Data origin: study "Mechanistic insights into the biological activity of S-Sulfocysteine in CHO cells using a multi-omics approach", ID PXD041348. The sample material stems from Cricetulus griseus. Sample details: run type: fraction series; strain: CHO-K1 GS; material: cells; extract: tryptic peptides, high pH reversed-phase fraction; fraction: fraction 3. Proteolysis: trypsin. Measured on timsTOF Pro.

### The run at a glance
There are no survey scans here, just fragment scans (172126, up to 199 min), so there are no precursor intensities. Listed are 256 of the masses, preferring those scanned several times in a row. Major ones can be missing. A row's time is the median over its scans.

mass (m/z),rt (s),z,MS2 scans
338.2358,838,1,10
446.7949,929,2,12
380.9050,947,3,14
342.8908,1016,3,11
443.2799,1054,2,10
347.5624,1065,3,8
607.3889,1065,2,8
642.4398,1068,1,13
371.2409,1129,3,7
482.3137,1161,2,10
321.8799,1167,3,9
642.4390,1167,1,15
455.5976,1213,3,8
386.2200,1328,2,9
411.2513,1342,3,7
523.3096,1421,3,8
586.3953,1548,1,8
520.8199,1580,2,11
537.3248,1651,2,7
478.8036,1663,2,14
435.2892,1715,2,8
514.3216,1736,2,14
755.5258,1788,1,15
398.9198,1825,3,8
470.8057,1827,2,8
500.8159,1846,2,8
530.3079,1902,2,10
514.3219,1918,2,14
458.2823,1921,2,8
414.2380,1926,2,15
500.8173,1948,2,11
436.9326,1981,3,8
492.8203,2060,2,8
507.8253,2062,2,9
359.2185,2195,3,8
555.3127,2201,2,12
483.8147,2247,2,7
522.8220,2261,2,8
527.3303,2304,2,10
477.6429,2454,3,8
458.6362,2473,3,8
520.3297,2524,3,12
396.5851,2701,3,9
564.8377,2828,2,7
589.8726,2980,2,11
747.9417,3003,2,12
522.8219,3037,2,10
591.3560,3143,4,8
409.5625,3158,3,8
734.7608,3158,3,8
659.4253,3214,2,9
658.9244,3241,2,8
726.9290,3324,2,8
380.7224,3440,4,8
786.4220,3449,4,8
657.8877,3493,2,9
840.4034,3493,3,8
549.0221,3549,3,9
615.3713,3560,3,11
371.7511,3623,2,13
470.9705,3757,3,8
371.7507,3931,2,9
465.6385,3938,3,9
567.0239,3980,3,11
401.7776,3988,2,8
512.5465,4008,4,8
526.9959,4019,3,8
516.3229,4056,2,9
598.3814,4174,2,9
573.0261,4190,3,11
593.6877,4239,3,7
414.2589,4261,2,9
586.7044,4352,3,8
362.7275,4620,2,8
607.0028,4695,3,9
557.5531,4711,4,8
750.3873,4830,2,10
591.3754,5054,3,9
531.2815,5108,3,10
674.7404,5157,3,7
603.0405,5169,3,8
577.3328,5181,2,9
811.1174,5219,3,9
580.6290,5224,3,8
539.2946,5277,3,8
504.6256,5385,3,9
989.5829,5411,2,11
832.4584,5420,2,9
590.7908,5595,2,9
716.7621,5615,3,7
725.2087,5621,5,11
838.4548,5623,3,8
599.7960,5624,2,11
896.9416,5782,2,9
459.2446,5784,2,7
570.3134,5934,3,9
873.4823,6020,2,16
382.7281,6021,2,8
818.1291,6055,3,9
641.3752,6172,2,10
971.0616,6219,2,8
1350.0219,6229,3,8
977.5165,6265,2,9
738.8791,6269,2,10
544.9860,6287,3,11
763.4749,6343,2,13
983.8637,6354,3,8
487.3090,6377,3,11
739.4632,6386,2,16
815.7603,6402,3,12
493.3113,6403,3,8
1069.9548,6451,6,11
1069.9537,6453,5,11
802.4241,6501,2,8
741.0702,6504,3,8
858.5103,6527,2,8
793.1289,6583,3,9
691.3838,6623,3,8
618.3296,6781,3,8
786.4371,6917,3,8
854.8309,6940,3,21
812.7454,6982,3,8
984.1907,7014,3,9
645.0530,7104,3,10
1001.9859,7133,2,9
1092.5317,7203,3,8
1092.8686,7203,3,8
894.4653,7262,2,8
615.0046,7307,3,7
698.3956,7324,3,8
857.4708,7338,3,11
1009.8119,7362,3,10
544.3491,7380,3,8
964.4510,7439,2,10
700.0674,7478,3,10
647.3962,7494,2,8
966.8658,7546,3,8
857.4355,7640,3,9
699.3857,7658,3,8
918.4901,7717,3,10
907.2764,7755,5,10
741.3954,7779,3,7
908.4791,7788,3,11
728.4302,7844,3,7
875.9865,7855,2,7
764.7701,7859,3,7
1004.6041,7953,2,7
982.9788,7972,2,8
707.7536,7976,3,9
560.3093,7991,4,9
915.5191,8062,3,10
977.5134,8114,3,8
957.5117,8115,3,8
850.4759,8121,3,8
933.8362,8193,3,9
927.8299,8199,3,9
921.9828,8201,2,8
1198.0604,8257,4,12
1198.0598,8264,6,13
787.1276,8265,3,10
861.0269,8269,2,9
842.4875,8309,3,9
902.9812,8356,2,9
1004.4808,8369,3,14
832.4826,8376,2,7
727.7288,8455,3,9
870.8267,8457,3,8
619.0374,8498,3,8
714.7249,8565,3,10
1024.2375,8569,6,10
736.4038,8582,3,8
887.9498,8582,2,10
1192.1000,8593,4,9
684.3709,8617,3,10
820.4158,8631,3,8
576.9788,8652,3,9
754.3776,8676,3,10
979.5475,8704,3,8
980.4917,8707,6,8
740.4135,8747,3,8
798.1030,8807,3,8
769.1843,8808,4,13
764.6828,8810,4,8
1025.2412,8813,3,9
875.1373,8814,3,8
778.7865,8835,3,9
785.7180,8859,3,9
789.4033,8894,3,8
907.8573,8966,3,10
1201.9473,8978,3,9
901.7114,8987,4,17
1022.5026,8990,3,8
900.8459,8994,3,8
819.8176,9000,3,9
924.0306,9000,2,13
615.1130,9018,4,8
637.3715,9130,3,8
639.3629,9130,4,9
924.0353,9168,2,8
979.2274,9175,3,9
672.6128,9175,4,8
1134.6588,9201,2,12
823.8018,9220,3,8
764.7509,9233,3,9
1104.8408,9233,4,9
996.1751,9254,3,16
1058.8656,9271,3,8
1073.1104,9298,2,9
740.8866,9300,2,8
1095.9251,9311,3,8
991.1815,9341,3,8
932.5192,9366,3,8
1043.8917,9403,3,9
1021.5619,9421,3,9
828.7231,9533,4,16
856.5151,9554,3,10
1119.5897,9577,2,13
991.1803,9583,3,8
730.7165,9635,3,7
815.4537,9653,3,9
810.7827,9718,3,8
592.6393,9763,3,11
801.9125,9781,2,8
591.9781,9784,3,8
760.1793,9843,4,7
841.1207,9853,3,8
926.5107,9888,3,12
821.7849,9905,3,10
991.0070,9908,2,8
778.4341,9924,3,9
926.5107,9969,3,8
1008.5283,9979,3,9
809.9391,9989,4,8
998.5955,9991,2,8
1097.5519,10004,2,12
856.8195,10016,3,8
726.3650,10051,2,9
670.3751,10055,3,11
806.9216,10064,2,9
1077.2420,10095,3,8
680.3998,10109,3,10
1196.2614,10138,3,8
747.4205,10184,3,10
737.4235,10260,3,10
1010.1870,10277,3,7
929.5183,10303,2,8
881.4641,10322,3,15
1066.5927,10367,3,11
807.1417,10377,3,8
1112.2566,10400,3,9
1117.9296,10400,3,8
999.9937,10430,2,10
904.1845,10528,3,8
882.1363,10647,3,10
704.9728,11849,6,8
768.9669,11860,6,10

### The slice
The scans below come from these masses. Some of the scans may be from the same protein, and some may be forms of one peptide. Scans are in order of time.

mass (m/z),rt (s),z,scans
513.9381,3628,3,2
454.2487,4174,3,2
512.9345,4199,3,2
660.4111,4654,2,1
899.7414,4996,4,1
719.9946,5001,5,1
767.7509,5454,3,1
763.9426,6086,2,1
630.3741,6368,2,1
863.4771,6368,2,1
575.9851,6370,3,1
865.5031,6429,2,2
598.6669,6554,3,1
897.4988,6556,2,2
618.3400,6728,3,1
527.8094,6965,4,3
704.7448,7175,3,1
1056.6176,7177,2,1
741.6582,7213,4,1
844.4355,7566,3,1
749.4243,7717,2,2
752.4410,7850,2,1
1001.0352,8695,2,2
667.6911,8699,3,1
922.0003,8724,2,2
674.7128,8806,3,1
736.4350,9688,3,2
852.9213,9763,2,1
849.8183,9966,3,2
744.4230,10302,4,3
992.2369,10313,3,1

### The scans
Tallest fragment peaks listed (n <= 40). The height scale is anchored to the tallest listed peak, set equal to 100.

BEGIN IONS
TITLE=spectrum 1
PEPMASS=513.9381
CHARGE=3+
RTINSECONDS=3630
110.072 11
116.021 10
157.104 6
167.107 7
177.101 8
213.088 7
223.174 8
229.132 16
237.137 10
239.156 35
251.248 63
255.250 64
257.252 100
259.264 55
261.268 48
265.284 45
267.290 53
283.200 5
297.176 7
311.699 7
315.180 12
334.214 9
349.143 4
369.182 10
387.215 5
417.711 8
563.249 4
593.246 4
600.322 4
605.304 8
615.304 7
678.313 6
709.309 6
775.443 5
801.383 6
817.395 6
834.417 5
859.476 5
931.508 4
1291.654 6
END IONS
Peaks accounted for:
mz,ion
369.182,y(6)^2
834.417,y(7)
417.711,y(7)^2
605.304,y(5)-17
817.395,y(7)-17
Putative peptide: (tmtpro)-C(cam)QLPDGSFRR
Estimated probability: 60%

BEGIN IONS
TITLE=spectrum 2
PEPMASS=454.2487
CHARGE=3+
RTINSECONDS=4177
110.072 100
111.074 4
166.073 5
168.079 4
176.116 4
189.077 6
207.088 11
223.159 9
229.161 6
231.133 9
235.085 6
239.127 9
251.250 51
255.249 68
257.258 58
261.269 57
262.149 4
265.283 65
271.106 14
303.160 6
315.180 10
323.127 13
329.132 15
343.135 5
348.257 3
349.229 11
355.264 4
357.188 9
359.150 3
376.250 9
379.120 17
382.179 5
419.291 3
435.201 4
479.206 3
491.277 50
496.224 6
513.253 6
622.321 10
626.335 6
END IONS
Peaks accounted for:
mz,ion
262.149,y(2)
513.253,y(4)
626.335,y(5)
376.250,b(1)
491.277,b(2)
622.321,b(3)
382.179,y(3)-17
496.224,y(4)-17
348.257,a(1)
110.072,H immonium
111.074,H immonium isotope
Putative peptide: (tmtpro)-ADMLLNHSR
Estimated probability: 99%

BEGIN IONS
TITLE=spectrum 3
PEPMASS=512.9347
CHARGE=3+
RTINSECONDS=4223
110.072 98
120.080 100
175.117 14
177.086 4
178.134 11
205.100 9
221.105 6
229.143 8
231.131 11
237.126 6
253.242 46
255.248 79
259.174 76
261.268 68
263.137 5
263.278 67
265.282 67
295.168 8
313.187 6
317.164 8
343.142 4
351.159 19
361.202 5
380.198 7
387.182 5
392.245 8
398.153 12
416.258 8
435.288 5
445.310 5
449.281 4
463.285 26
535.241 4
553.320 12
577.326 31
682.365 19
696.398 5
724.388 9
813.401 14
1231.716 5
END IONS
Peaks accounted for:
mz,ion
175.117,y(1)
416.258,y(3)
553.320,y(4)
682.365,y(5)
813.401,y(6)
392.245,b(1)
463.285,b(2)
577.326,b(3)
724.388,b(4)
435.288,a(2)
696.398,a(4)
110.072,H immonium
120.080,F immonium
Putative peptide: (tmtpro)-SANFMEHIQR
Estimated probability: 99%

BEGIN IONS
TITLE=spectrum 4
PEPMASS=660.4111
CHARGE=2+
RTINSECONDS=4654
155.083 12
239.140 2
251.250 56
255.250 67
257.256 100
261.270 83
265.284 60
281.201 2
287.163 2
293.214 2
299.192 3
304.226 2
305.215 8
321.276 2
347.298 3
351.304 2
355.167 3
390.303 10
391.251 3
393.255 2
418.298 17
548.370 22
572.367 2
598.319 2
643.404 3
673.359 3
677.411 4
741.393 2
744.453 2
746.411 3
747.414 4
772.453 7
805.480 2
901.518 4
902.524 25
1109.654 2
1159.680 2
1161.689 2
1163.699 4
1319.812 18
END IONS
Peaks accounted for:
mz,ion
548.370,y(2)
677.411,y(3)
805.480,y(5)
902.524,y(6)
418.298,b(1)
572.367,b(3)
643.404,b(4)
772.453,b(5)
390.303,a(1)
744.453,a(5)
1319.812,precursor
305.215,intact tag
Putative peptide: (tmtpro)-LPGAEPK(tmtpro)
Estimated probability: 95%

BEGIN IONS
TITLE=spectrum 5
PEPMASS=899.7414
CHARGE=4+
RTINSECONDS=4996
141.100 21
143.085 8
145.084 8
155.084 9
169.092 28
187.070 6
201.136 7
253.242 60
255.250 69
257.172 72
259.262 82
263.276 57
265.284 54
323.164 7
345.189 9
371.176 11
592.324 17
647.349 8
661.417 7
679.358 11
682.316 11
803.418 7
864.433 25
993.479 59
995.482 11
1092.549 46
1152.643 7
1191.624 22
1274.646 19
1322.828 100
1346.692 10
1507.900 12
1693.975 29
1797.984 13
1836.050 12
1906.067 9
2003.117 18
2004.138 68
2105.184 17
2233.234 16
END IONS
Peaks accounted for:
mz,ion
1322.828,y(7)
1507.900,y(9)
1693.975,y(11)
1836.050,y(13)
2004.138,y(15)
2105.184,y(16)
2233.234,y(18)
1152.643,y(19)^2
592.324,b(3)
679.358,b(4)
864.433,b(6)
993.479,b(7)
1092.549,b(8)
1191.624,b(9)
1274.646,b(10)-18
187.070,internal GE
Putative peptide: (tmtpro)-DATSGQEVVTAGATPAAAGEGQPPSTGK(tmtpro)K(tmtpro)
Estimated probability: 99%

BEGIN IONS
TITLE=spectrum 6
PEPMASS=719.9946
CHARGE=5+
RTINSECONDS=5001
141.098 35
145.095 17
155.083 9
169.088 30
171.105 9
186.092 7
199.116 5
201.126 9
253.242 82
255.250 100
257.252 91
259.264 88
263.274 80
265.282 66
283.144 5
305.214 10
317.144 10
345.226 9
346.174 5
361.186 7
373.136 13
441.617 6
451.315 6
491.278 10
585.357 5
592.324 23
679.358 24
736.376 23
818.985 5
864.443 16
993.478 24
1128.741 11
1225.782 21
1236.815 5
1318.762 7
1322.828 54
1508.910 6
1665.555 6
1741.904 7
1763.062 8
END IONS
Same neutral mass as scan 5, at another charge and at about the same time. Recurring here: scan 5's b(3), b(4), b(6), b(7) and y(7).
Peaks accounted for:
mz,ion
451.315,y(1)
1128.741,y(5)
1225.782,y(6)
1322.828,y(7)
441.617,y(7)^3
818.985,y(10)^2
491.278,b(2)
592.324,b(3)
679.358,b(4)
736.376,b(5)
864.443,b(6)
993.478,b(7)
317.144,internal ATSG
305.214,intact tag
Putative peptide: (tmtpro)-DATSGQEVVTAGATPAAAGEGQPPSTGK(tmtpro)K(tmtpro)
Estimated probability: 90%

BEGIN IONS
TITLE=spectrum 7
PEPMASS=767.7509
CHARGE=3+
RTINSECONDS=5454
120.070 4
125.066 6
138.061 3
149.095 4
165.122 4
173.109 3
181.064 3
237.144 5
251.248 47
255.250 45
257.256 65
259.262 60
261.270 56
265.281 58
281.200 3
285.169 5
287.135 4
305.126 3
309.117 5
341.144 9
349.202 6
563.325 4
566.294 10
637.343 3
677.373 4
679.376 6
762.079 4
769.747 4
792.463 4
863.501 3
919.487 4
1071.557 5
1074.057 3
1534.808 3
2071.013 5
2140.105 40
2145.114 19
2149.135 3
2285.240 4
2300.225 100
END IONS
Peaks accounted for:
mz,ion
566.294,b(2)
679.376,b(3)
792.463,b(4)
863.501,b(5)
287.135,y(2)-17
762.079,precursor-17^3
Putative peptide: (tmtpro)-C(cam)TLLASAQSEAEK(tmtpro)ER
Estimated probability: 60%

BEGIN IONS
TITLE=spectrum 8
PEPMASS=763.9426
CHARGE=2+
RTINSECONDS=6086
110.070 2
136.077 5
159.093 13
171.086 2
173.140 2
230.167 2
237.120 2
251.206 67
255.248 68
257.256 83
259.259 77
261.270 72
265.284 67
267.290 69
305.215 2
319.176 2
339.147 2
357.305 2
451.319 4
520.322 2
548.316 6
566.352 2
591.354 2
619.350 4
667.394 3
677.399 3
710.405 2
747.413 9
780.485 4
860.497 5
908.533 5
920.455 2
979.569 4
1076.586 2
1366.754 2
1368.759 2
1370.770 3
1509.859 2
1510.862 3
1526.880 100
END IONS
Peaks accounted for:
mz,ion
451.319,y(1)
566.352,y(2)
667.394,y(3)
780.485,y(4)
908.533,y(5)
979.569,y(6)
548.316,b(2)
619.350,b(3)
747.413,b(4)
860.497,b(5)
1076.586,b(7)
520.322,a(2)
591.354,a(3)
1526.880,precursor
159.093,W immonium
305.215,intact tag
Putative peptide: (tmtpro)-GWAQLTDK(tmtpro)
Estimated probability: 90%

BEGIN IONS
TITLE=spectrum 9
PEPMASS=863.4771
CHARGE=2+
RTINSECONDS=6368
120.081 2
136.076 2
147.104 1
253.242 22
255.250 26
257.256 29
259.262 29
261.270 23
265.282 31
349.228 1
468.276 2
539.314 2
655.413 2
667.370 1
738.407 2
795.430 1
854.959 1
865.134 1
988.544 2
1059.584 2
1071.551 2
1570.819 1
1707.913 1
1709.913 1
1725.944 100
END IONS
Peaks accounted for:
mz,ion
655.413,y(3)
988.544,y(6)
1059.584,y(7)
468.276,b(1)
539.314,b(2)
667.370,b(3)
738.407,b(4)
795.430,b(5)
1071.551,b(7)
854.959,precursor-17^2
1725.944,precursor
120.081,F immonium
136.076,Y immonium
Putative peptide: (tmtpro)-YAQAGFEGFK(tmtpro)
Estimated probability: 90%

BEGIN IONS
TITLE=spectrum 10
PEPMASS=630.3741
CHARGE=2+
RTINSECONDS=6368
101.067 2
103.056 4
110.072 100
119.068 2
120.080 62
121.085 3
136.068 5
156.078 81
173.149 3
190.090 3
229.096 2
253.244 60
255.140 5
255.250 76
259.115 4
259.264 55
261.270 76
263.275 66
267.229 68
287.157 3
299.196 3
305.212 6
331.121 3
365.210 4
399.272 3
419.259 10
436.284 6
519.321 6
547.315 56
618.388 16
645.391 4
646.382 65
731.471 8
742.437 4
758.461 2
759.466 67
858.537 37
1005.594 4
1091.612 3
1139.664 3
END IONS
Peaks accounted for:
mz,ion
156.078,y(1)
419.259,b(1)
547.315,b(2)
646.382,b(3)
759.466,b(4)
858.537,b(5)
1005.594,b(6)
742.437,b(4)-17
519.321,a(2)
618.388,a(3)
731.471,a(4)
110.072,H immonium
120.080,F immonium
305.212,intact tag
121.085,F immonium isotope
Putative peptide: (tmtpro)-NQVLVFVH
Estimated probability: 99%

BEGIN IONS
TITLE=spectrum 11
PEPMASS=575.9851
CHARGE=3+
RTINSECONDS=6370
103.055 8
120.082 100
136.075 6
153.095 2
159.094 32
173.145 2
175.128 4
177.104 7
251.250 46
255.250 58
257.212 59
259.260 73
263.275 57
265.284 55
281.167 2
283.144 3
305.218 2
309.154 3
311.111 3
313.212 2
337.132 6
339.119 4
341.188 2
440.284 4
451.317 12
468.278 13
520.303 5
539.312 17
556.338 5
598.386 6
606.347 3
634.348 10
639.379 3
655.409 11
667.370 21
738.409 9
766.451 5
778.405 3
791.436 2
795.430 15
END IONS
The same neutral mass as scan 9, at another charge and at about the same time. Shared peaks include scan 9's b(1), b(2), b(3), b(4), b(5) and y(3).
Peaks accounted for:
mz,ion
451.317,y(1)
598.386,y(2)
655.409,y(3)
468.278,b(1)
539.312,b(2)
667.370,b(3)
738.409,b(4)
795.430,b(5)
778.405,b(5)-17
440.284,a(1)
639.379,a(3)
120.082,F immonium
136.075,Y immonium
Putative peptide: (tmtpro)-YAQAGFEGFK(tmtpro)
Estimated probability: 99%

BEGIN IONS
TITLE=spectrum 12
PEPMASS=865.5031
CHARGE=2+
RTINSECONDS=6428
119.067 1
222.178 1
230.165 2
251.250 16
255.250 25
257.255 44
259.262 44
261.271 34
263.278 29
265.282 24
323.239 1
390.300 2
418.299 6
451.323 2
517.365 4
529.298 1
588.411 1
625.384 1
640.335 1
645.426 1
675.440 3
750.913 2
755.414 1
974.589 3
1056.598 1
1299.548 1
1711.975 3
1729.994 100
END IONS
Peaks accounted for:
mz,ion
451.323,y(1)
625.384,y(3)
418.299,b(1)
517.365,b(2)
588.411,b(3)
675.440,b(4)
974.589,b(7)
390.300,a(1)
Putative peptide: (tmtpro)-LVASGELMSSK(tmtpro)
Estimated probability: 90%

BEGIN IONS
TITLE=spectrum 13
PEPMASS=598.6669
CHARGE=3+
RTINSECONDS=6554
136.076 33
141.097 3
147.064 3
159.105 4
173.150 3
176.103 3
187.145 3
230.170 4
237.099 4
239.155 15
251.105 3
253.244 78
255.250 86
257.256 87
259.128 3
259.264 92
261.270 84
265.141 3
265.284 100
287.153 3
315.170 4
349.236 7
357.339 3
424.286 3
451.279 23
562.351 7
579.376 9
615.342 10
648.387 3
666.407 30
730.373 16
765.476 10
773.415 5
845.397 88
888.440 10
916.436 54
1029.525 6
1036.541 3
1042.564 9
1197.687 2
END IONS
Peaks accounted for:
mz,ion
579.376,y(2)
666.407,y(3)
765.476,y(4)
615.342,b(2)
730.373,b(3)
845.397,b(4)
916.436,b(5)
1029.525,b(6)
562.351,y(2)-17
424.286,a(1)
888.440,a(5)
136.076,Y immonium
Putative peptide: (tmtpro)-FYDDAIVSQK(tmtpro)
Estimated probability: 99%

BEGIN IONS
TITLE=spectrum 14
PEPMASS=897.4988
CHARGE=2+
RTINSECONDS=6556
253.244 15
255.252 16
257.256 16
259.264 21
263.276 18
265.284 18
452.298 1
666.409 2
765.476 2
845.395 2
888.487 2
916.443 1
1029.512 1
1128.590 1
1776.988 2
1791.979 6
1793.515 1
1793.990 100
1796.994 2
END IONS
The same neutral mass as scan 13, at another charge and at about the same time. Shared peaks include scan 13's b(4), b(5), b(6), y(3) and y(4).
Peaks accounted for:
mz,ion
666.409,y(3)
765.476,y(4)
845.395,b(4)
916.443,b(5)
1029.512,b(6)
1128.590,b(7)
888.487,precursor-18^2
1793.990,precursor
Putative peptide: (tmtpro)-FYDDAIVSQK(tmtpro)
Estimated probability: 90%

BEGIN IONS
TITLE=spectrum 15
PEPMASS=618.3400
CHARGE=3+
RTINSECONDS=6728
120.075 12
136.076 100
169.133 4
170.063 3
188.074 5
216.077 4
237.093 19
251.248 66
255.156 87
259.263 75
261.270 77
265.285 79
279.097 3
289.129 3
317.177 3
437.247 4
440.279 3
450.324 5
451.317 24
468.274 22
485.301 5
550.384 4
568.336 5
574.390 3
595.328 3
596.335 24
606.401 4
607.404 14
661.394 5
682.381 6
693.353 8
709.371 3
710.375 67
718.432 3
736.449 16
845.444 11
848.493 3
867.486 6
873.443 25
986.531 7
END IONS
Peaks accounted for:
mz,ion
451.317,y(1)
550.384,y(2)
607.404,y(3)
736.449,y(4)
867.486,y(5)
468.274,b(1)
596.335,b(2)
710.375,b(3)
873.443,b(4)
986.531,b(5)
718.432,y(4)-18
693.353,b(3)-17
440.279,a(1)
568.336,a(2)
682.381,a(3)
845.444,a(4)
136.076,Y immonium
Putative peptide: (tmtpro)-YQNYIMEGVK(tmtpro)
Estimated probability: 99%

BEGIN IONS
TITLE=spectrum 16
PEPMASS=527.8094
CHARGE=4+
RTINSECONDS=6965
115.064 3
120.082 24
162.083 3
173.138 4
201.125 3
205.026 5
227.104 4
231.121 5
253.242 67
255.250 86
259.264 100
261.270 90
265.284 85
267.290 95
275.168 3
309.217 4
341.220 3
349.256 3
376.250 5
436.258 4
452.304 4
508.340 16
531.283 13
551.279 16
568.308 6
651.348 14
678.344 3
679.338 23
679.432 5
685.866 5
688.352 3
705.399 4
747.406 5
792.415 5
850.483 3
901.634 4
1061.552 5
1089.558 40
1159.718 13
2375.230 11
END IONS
Peaks accounted for:
mz,ion
508.340,y(2)
705.399,b(3)
1089.558,b(7)
651.348,b(9)^2
452.304,y(6)-17^2
688.352,b(3)-17
685.866,b(10)-18^2
1061.552,a(7)
Putative peptide: (tmtpro)-RDEPTGEVLSLVGK(tmtpro)
Estimated probability: 90%

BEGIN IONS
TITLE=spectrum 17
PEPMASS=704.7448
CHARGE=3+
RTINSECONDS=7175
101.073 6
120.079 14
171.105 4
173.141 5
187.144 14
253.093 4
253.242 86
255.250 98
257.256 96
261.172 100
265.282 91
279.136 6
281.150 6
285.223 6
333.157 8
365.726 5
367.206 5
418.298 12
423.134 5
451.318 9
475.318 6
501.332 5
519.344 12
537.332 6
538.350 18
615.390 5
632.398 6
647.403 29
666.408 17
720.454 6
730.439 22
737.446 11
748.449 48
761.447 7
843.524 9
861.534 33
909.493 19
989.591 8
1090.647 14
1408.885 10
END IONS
Peaks accounted for:
mz,ion
451.318,y(1)
538.350,y(2)
666.408,y(3)
737.446,y(4)
909.493,y(6)
418.298,b(1)
519.344,b(2)
647.403,b(3)
748.449,b(4)
861.534,b(5)
989.591,b(6)
1090.647,b(7)
501.332,b(2)-18
730.439,b(4)-18
843.524,b(5)-18
720.454,a(4)
Putative peptide: (tmtpro)-LTQTLQTLGDAQSK(tmtpro)
Estimated probability: 99%

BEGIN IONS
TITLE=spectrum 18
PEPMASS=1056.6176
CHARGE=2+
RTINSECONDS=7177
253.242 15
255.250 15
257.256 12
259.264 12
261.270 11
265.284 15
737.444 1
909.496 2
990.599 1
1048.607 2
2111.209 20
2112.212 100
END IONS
Peaks accounted for:
mz,ion
737.444,y(4)
909.496,y(6)
2112.212,precursor
Putative peptide: (tmtpro)-LTQTLQTLGDAQSK(tmtpro)
Estimated probability: 60%

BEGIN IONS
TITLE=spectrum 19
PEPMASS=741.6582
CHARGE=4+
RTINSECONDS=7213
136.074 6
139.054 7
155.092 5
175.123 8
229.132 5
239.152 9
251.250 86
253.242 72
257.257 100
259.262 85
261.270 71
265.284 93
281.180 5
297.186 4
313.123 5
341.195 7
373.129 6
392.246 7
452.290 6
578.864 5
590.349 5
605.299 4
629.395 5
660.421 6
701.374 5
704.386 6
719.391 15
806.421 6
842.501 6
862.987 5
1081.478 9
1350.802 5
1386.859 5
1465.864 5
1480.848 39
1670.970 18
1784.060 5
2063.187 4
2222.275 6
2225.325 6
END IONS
Peaks accounted for:
mz,ion
629.395,y(5)^2
1670.970,y(9)
1784.060,y(10)
392.246,b(1)
590.349,b(3)
719.391,b(4)
806.421,b(5)
1081.478,b(7)
701.374,b(4)-18
Putative peptide: (tmtpro)-SPTESC(cam)DVLGDIQTC(cam)IK(tmtpro)K(tmtpro)
Estimated probability: 90%

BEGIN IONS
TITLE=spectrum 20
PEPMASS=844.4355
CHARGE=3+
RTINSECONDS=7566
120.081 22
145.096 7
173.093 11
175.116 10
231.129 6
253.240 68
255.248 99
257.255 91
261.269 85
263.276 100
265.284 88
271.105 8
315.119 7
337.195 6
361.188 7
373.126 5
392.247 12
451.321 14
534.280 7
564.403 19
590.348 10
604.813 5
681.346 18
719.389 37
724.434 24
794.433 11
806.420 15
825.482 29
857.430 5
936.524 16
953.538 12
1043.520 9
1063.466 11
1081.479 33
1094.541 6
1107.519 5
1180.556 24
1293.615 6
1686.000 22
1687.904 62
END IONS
Relative to scan 19, the neutral mass is about 432.32 Da lighter. The peaks in common include scan 19's b(1), b(3), b(4), b(5) and b(7).
Peaks accounted for:
mz,ion
451.321,y(1)
564.403,y(2)
724.434,y(3)
825.482,y(4)
953.538,y(5)
392.247,b(1)
590.348,b(3)
719.389,b(4)
806.420,b(5)
1081.479,b(7)
1180.556,b(8)
936.524,y(5)-17
1063.466,b(7)-18
Putative peptide: (tmtpro)-SPTESC(cam)DVLGDIQTC(cam)IK(tmtpro)
Estimated probability: 99%
Likely co-fragmented peptide: (tmtpro)-GGDFLEGNIITAAQM(ox)SQVNSR (3+, m/z 843.43): b(3) 534.280, b(5) 794.433, b(8) 1094.541, y(10) 1107.519

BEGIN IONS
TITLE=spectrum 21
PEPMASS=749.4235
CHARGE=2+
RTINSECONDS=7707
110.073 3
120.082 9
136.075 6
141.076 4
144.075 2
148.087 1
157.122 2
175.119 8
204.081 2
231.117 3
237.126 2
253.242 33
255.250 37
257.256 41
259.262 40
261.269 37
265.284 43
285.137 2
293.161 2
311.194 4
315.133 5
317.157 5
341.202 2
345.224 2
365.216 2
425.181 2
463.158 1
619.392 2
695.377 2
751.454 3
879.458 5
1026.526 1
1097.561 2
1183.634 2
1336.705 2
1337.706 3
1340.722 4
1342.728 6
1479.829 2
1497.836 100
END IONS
Peaks accounted for:
mz,ion
175.119,y(1)
619.392,y(5)
879.458,b(5)
1026.526,b(6)
1097.561,b(7)
1497.836,precursor
120.082,F immonium
Putative peptide: (tmtpro)-TIC(cam)AEFAILR
Estimated probability: 90%

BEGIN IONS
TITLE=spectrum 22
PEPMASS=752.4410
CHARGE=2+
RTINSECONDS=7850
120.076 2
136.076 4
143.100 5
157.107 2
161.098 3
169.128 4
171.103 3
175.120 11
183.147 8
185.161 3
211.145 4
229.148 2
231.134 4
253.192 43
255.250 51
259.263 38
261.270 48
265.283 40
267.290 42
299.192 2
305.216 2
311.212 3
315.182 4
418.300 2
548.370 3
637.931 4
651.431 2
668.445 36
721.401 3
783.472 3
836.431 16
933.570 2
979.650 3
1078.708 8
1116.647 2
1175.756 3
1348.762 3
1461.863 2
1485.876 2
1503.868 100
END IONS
Peaks accounted for:
mz,ion
175.120,y(1)
668.445,y(6)
783.472,y(7)
418.300,b(1)
721.401,b(4)
836.431,b(5)
157.107,y(1)-18
1503.868,precursor
305.216,intact tag
Putative peptide: (tmtpro)-LTSDDPLAVLR
Estimated probability: 90%

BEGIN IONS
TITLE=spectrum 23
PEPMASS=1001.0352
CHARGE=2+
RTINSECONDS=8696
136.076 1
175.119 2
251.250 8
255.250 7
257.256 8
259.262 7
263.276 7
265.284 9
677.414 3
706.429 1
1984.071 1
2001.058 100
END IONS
Peaks accounted for:
mz,ion
175.119,y(1)
706.429,y(6)
677.414,b(4)
2001.058,precursor
136.076,Y immonium
Putative peptide: (tmtpro)-SATLPNYEDVATFLR
Estimated probability: 60%

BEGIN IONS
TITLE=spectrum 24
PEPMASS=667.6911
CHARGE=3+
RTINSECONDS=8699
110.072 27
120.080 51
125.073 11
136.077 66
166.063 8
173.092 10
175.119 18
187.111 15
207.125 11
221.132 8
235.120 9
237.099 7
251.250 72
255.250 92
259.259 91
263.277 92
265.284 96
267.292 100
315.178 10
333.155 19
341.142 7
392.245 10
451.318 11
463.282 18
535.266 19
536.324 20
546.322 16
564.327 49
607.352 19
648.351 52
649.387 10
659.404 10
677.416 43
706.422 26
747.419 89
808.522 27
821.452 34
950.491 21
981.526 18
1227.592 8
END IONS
Peaks accounted for:
mz,ion
175.119,y(1)
536.324,y(4)
607.352,y(5)
706.422,y(6)
821.452,y(7)
950.491,y(8)
1227.592,y(10)
392.245,b(1)
463.282,b(2)
564.327,b(3)
677.416,b(4)
546.322,b(3)-18
659.404,b(4)-18
120.080,F immonium
136.077,Y immonium
Putative peptide: (tmtpro)-SATLPNYEDVATFLR
Estimated probability: 99%

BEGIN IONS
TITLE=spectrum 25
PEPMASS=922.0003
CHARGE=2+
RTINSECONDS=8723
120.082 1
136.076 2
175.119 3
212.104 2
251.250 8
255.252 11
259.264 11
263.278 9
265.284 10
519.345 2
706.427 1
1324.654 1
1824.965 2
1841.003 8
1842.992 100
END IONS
Against scan 24, the neutral mass is about 158.07 Da lighter. The peaks in common include scan 24's y(1) and y(6). Moved by the same mass: that scan's b(4) to 519.345 (b(2) here).
Peaks accounted for:
mz,ion
175.119,y(1)
706.427,y(6)
1324.654,y(11)
519.345,b(2)
1842.992,precursor
120.082,F immonium
136.076,Y immonium
Putative peptide: (tmtpro)-TLPNYEDVATFLR
Estimated probability: 90%

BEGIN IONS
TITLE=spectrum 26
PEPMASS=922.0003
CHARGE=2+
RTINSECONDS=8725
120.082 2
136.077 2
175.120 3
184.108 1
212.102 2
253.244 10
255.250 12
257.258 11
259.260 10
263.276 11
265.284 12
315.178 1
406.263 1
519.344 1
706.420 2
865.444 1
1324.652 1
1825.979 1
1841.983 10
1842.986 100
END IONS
Same precursor as scan 25 and at about the same time. Recurring here: scan 25's b(2), y(1), y(6) and y(11).
Peaks accounted for:
mz,ion
175.120,y(1)
706.420,y(6)
1324.652,y(11)
406.263,b(1)
519.344,b(2)
1842.986,precursor
120.082,F immonium
136.077,Y immonium
Putative peptide: (tmtpro)-TLPNYEDVATFLR
Estimated probability: 90%

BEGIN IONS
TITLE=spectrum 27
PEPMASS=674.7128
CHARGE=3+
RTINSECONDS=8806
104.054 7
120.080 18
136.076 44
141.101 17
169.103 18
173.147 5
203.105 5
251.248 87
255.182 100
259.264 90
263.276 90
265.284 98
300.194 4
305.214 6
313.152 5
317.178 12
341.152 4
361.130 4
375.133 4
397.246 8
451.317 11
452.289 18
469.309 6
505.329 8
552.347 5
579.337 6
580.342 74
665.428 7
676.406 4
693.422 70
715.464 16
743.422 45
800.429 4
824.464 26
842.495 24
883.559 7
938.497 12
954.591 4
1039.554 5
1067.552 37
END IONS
Peaks accounted for:
mz,ion
451.317,y(1)
743.422,y(3)
842.495,y(4)
452.289,b(1)
580.342,b(2)
693.422,b(3)
824.464,b(4)
938.497,b(5)
1067.552,b(6)
676.406,b(3)-17
552.347,a(2)
665.428,a(3)
1039.554,a(6)
375.133,internal MNE
104.054,M immonium
120.080,F immonium
136.076,Y immonium
305.214,intact tag
Putative peptide: (tmtpro)-FQIMNEIVYEK(tmtpro)
Estimated probability: 99%

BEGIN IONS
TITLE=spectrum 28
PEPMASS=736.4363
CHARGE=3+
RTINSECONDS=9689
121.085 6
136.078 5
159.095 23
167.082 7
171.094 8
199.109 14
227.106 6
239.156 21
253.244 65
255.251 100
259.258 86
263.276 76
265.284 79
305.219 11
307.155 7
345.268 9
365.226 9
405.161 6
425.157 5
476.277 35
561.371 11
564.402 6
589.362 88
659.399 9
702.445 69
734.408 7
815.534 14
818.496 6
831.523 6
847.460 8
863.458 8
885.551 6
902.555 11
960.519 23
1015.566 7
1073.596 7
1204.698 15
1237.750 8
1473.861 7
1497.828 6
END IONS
Peaks accounted for:
mz,ion
1204.698,y(7)
476.277,b(2)
589.362,b(3)
702.445,b(4)
815.534,b(5)
902.555,b(6)
831.523,b(10)^2
885.551,b(6)-17
561.371,a(3)
659.399,internal PEK(tmtpro)
863.458,internal EK(tmtpro)WD
1073.596,internal PEK(tmtpro)WDI
Putative peptide: (tmtpro)-GNIIISTPEK(tmtpro)WDIL
Estimated probability: 99%

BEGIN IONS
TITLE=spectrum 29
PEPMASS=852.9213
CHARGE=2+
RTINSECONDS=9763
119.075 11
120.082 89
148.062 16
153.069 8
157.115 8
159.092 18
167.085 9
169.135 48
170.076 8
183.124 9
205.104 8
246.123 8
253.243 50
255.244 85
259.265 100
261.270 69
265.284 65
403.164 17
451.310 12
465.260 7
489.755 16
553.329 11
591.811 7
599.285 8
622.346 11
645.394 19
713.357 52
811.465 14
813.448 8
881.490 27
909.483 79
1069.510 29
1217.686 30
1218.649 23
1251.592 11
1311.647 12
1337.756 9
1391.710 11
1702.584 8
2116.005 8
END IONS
Peaks accounted for:
mz,ion
148.062,y(1)
553.329,b(2)
713.357,b(3)
909.483,b(5)
1069.510,b(6)
1311.647,b(8)
881.490,a(5)
403.164,internal C(cam)LE
599.285,internal PVC(cam)LE
120.082,F immonium
Putative peptide: (tmtpro)-FTC(cam)PVC(cam)LEVFE
Estimated probability: 99%

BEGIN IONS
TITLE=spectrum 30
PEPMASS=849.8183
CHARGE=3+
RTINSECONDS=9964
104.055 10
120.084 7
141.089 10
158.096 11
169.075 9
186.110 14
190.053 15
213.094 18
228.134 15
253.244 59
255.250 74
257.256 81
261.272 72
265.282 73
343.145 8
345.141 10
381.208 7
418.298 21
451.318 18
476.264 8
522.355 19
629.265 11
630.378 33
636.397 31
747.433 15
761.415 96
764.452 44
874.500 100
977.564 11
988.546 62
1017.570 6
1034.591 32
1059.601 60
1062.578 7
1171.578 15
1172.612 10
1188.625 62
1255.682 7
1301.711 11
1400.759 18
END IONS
Peaks accounted for:
mz,ion
451.318,y(1)
522.355,y(2)
636.397,y(3)
764.452,y(4)
977.564,y(6)
1034.591,y(7)
418.298,b(1)
630.378,b(3)
761.415,b(4)
874.500,b(5)
988.546,b(6)
1188.625,b(8)
1301.711,b(9)
1400.759,b(10)
747.433,y(4)-17
1017.570,y(7)-17
1171.578,b(8)-17
228.134,internal LN
104.055,M immonium
Putative peptide: (tmtpro)-LPDMLNAEIVLGNVQNAK(tmtpro)
Estimated probability: 99%

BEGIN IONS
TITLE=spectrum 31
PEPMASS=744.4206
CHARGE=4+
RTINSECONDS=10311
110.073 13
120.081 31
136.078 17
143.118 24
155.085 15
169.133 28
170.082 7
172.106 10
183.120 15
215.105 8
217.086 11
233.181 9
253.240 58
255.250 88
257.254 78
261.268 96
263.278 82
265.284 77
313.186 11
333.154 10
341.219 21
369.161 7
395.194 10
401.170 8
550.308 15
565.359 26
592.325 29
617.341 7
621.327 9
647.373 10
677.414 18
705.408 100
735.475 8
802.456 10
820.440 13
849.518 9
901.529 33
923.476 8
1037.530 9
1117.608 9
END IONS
Peaks accounted for:
mz,ion
565.359,y(2)
735.475,y(4)
849.518,y(5)
592.325,b(3)
705.408,b(4)
802.456,b(5)
901.529,b(6)
1117.608,b(8)
677.414,a(4)
313.186,internal LQA
341.219,internal VAGI
Putative peptide: (tmtpro)-ASELPVSEVAGILQADLQNGLNK(tmtpro)
Estimated probability: 90%

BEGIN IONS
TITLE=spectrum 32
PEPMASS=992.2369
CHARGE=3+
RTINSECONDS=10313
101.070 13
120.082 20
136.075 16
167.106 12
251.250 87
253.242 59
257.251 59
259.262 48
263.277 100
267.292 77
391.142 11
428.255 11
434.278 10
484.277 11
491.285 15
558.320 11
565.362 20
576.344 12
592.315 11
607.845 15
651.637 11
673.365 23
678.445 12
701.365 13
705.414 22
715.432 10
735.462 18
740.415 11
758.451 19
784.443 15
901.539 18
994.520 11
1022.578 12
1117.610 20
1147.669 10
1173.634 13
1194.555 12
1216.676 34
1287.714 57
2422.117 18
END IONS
The same neutral mass as scan 31, at another charge and at about the same time. Shared peaks include scan 31's b(3), b(4), b(6), b(8), y(2) and y(4).
Peaks accounted for:
mz,ion
565.362,y(2)
678.445,y(3)
735.462,y(4)
592.315,b(3)
705.414,b(4)
901.539,b(6)
1117.610,b(8)
1216.676,b(9)
1287.714,b(10)
784.443,b(5)-18
101.070,Q immonium
Putative peptide: (tmtpro)-ASELPVSEVAGILQADLQNGLNK(tmtpro)
Estimated probability: 90%

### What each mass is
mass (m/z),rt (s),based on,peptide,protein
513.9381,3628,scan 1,(tmtpro)-C(cam)QLPDGSFRR (uncertain),"Snrnp200, if the peptide is right"
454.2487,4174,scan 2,(tmtpro)-ADMLLNHSR,Mybbp1a
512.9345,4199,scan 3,(tmtpro)-SANFMEHIQR,E3 ubiquitin-protein ligase RNF114 (A0A061HYS2)
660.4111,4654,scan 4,(tmtpro)-LPGAEPK(tmtpro),Mybbp1a
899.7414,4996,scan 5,(tmtpro)-DATSGQEVVTAGATPAAAGEGQPPSTGK(tmtpro)K(tmtpro),Mybbp1a
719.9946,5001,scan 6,(tmtpro)-DATSGQEVVTAGATPAAAGEGQPPSTGK(tmtpro)K(tmtpro),Mybbp1a
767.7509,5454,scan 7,(tmtpro)-C(cam)TLLASAQSEAEK(tmtpro)ER (uncertain),"Snrnp200, if the peptide is right"
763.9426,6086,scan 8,(tmtpro)-GWAQLTDK(tmtpro),Snrnp200
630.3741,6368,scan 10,(tmtpro)-NQVLVFVH,Snrnp200
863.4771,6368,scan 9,(tmtpro)-YAQAGFEGFK(tmtpro),Snrnp200
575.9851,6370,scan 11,(tmtpro)-YAQAGFEGFK(tmtpro),Snrnp200
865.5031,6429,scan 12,(tmtpro)-LVASGELMSSK(tmtpro),Snrnp200
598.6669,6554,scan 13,(tmtpro)-FYDDAIVSQK(tmtpro),Snrnp200
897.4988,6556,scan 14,(tmtpro)-FYDDAIVSQK(tmtpro),Snrnp200
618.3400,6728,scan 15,(tmtpro)-YQNYIMEGVK(tmtpro),E3 ubiquitin-protein ligase RNF114 (A0A061HYS2)
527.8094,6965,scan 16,(tmtpro)-RDEPTGEVLSLVGK(tmtpro),Snrnp200
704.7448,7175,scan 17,(tmtpro)-LTQTLQTLGDAQSK(tmtpro),Mybbp1a
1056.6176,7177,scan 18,(tmtpro)-LTQTLQTLGDAQSK(tmtpro) (uncertain),"Mybbp1a, if the peptide is right"
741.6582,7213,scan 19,(tmtpro)-SPTESC(cam)DVLGDIQTC(cam)IK(tmtpro)K(tmtpro),Mybbp1a
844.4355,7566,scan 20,(tmtpro)-SPTESC(cam)DVLGDIQTC(cam)IK(tmtpro),Mybbp1a
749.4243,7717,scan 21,(tmtpro)-TIC(cam)AEFAILR,Snrnp200
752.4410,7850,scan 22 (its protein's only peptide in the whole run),(tmtpro)-LTSDDPLAVLR,Tti1 (rests on one peptide)
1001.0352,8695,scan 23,(tmtpro)-SATLPNYEDVATFLR (uncertain),"Snrnp200, if the peptide is right"
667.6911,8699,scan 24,(tmtpro)-SATLPNYEDVATFLR,Snrnp200
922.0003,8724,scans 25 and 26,(tmtpro)-TLPNYEDVATFLR,Snrnp200
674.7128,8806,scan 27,(tmtpro)-FQIMNEIVYEK(tmtpro),Snrnp200
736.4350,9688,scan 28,(tmtpro)-GNIIISTPEK(tmtpro)WDIL,Snrnp200
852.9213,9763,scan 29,(tmtpro)-FTC(cam)PVC(cam)LEVFE,E3 ubiquitin-protein ligase RNF114 (A0A061HYS2)
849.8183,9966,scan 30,(tmtpro)-LPDMLNAEIVLGNVQNAK(tmtpro),Snrnp200
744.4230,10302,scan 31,(tmtpro)-ASELPVSEVAGILQADLQNGLNK(tmtpro),Calcium-transporting ATPase (A0A8C2N655)
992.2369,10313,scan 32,(tmtpro)-ASELPVSEVAGILQADLQNGLNK(tmtpro),Calcium-transporting ATPase (A0A8C2N655)

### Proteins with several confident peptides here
- Scans 2, 4, 5, 6, 17, 19 and 20: 6 peptides of Myb-binding protein 1A isoform X3 (Mybbp1a, A0A9J7GDD4). These scans cover residues 548-556, 608-625, 949-955, 1065-1078 and 1200-1228 of its 1347 residues. Scan 18 may belong here too.
- Scans 3, 15 and 29: 3 peptides of E3 ubiquitin-protein ligase RNF114 (H671_6g16002, A0A061HYS2). These scans cover residues 28-38, 114-123 and 189-198 of its 250 residues.
- Scans 8, 9, 10, 11, 12, 13, 14, 16, 21, 24, 25, 26, 27, 28 and 30: 12 peptides of U5 small nuclear ribonucleoprotein 200 kDa helicase (Snrnp200, A0A8C2MZ99). These scans cover residues 33-46, 244-254, 275-284, 470-479, 652-666, 701-711, 719-726, 897-914, 1103-1110, 1357-1366 and 1422-1435 of its 2137 residues. Scans 1, 7 and 23 may belong here too.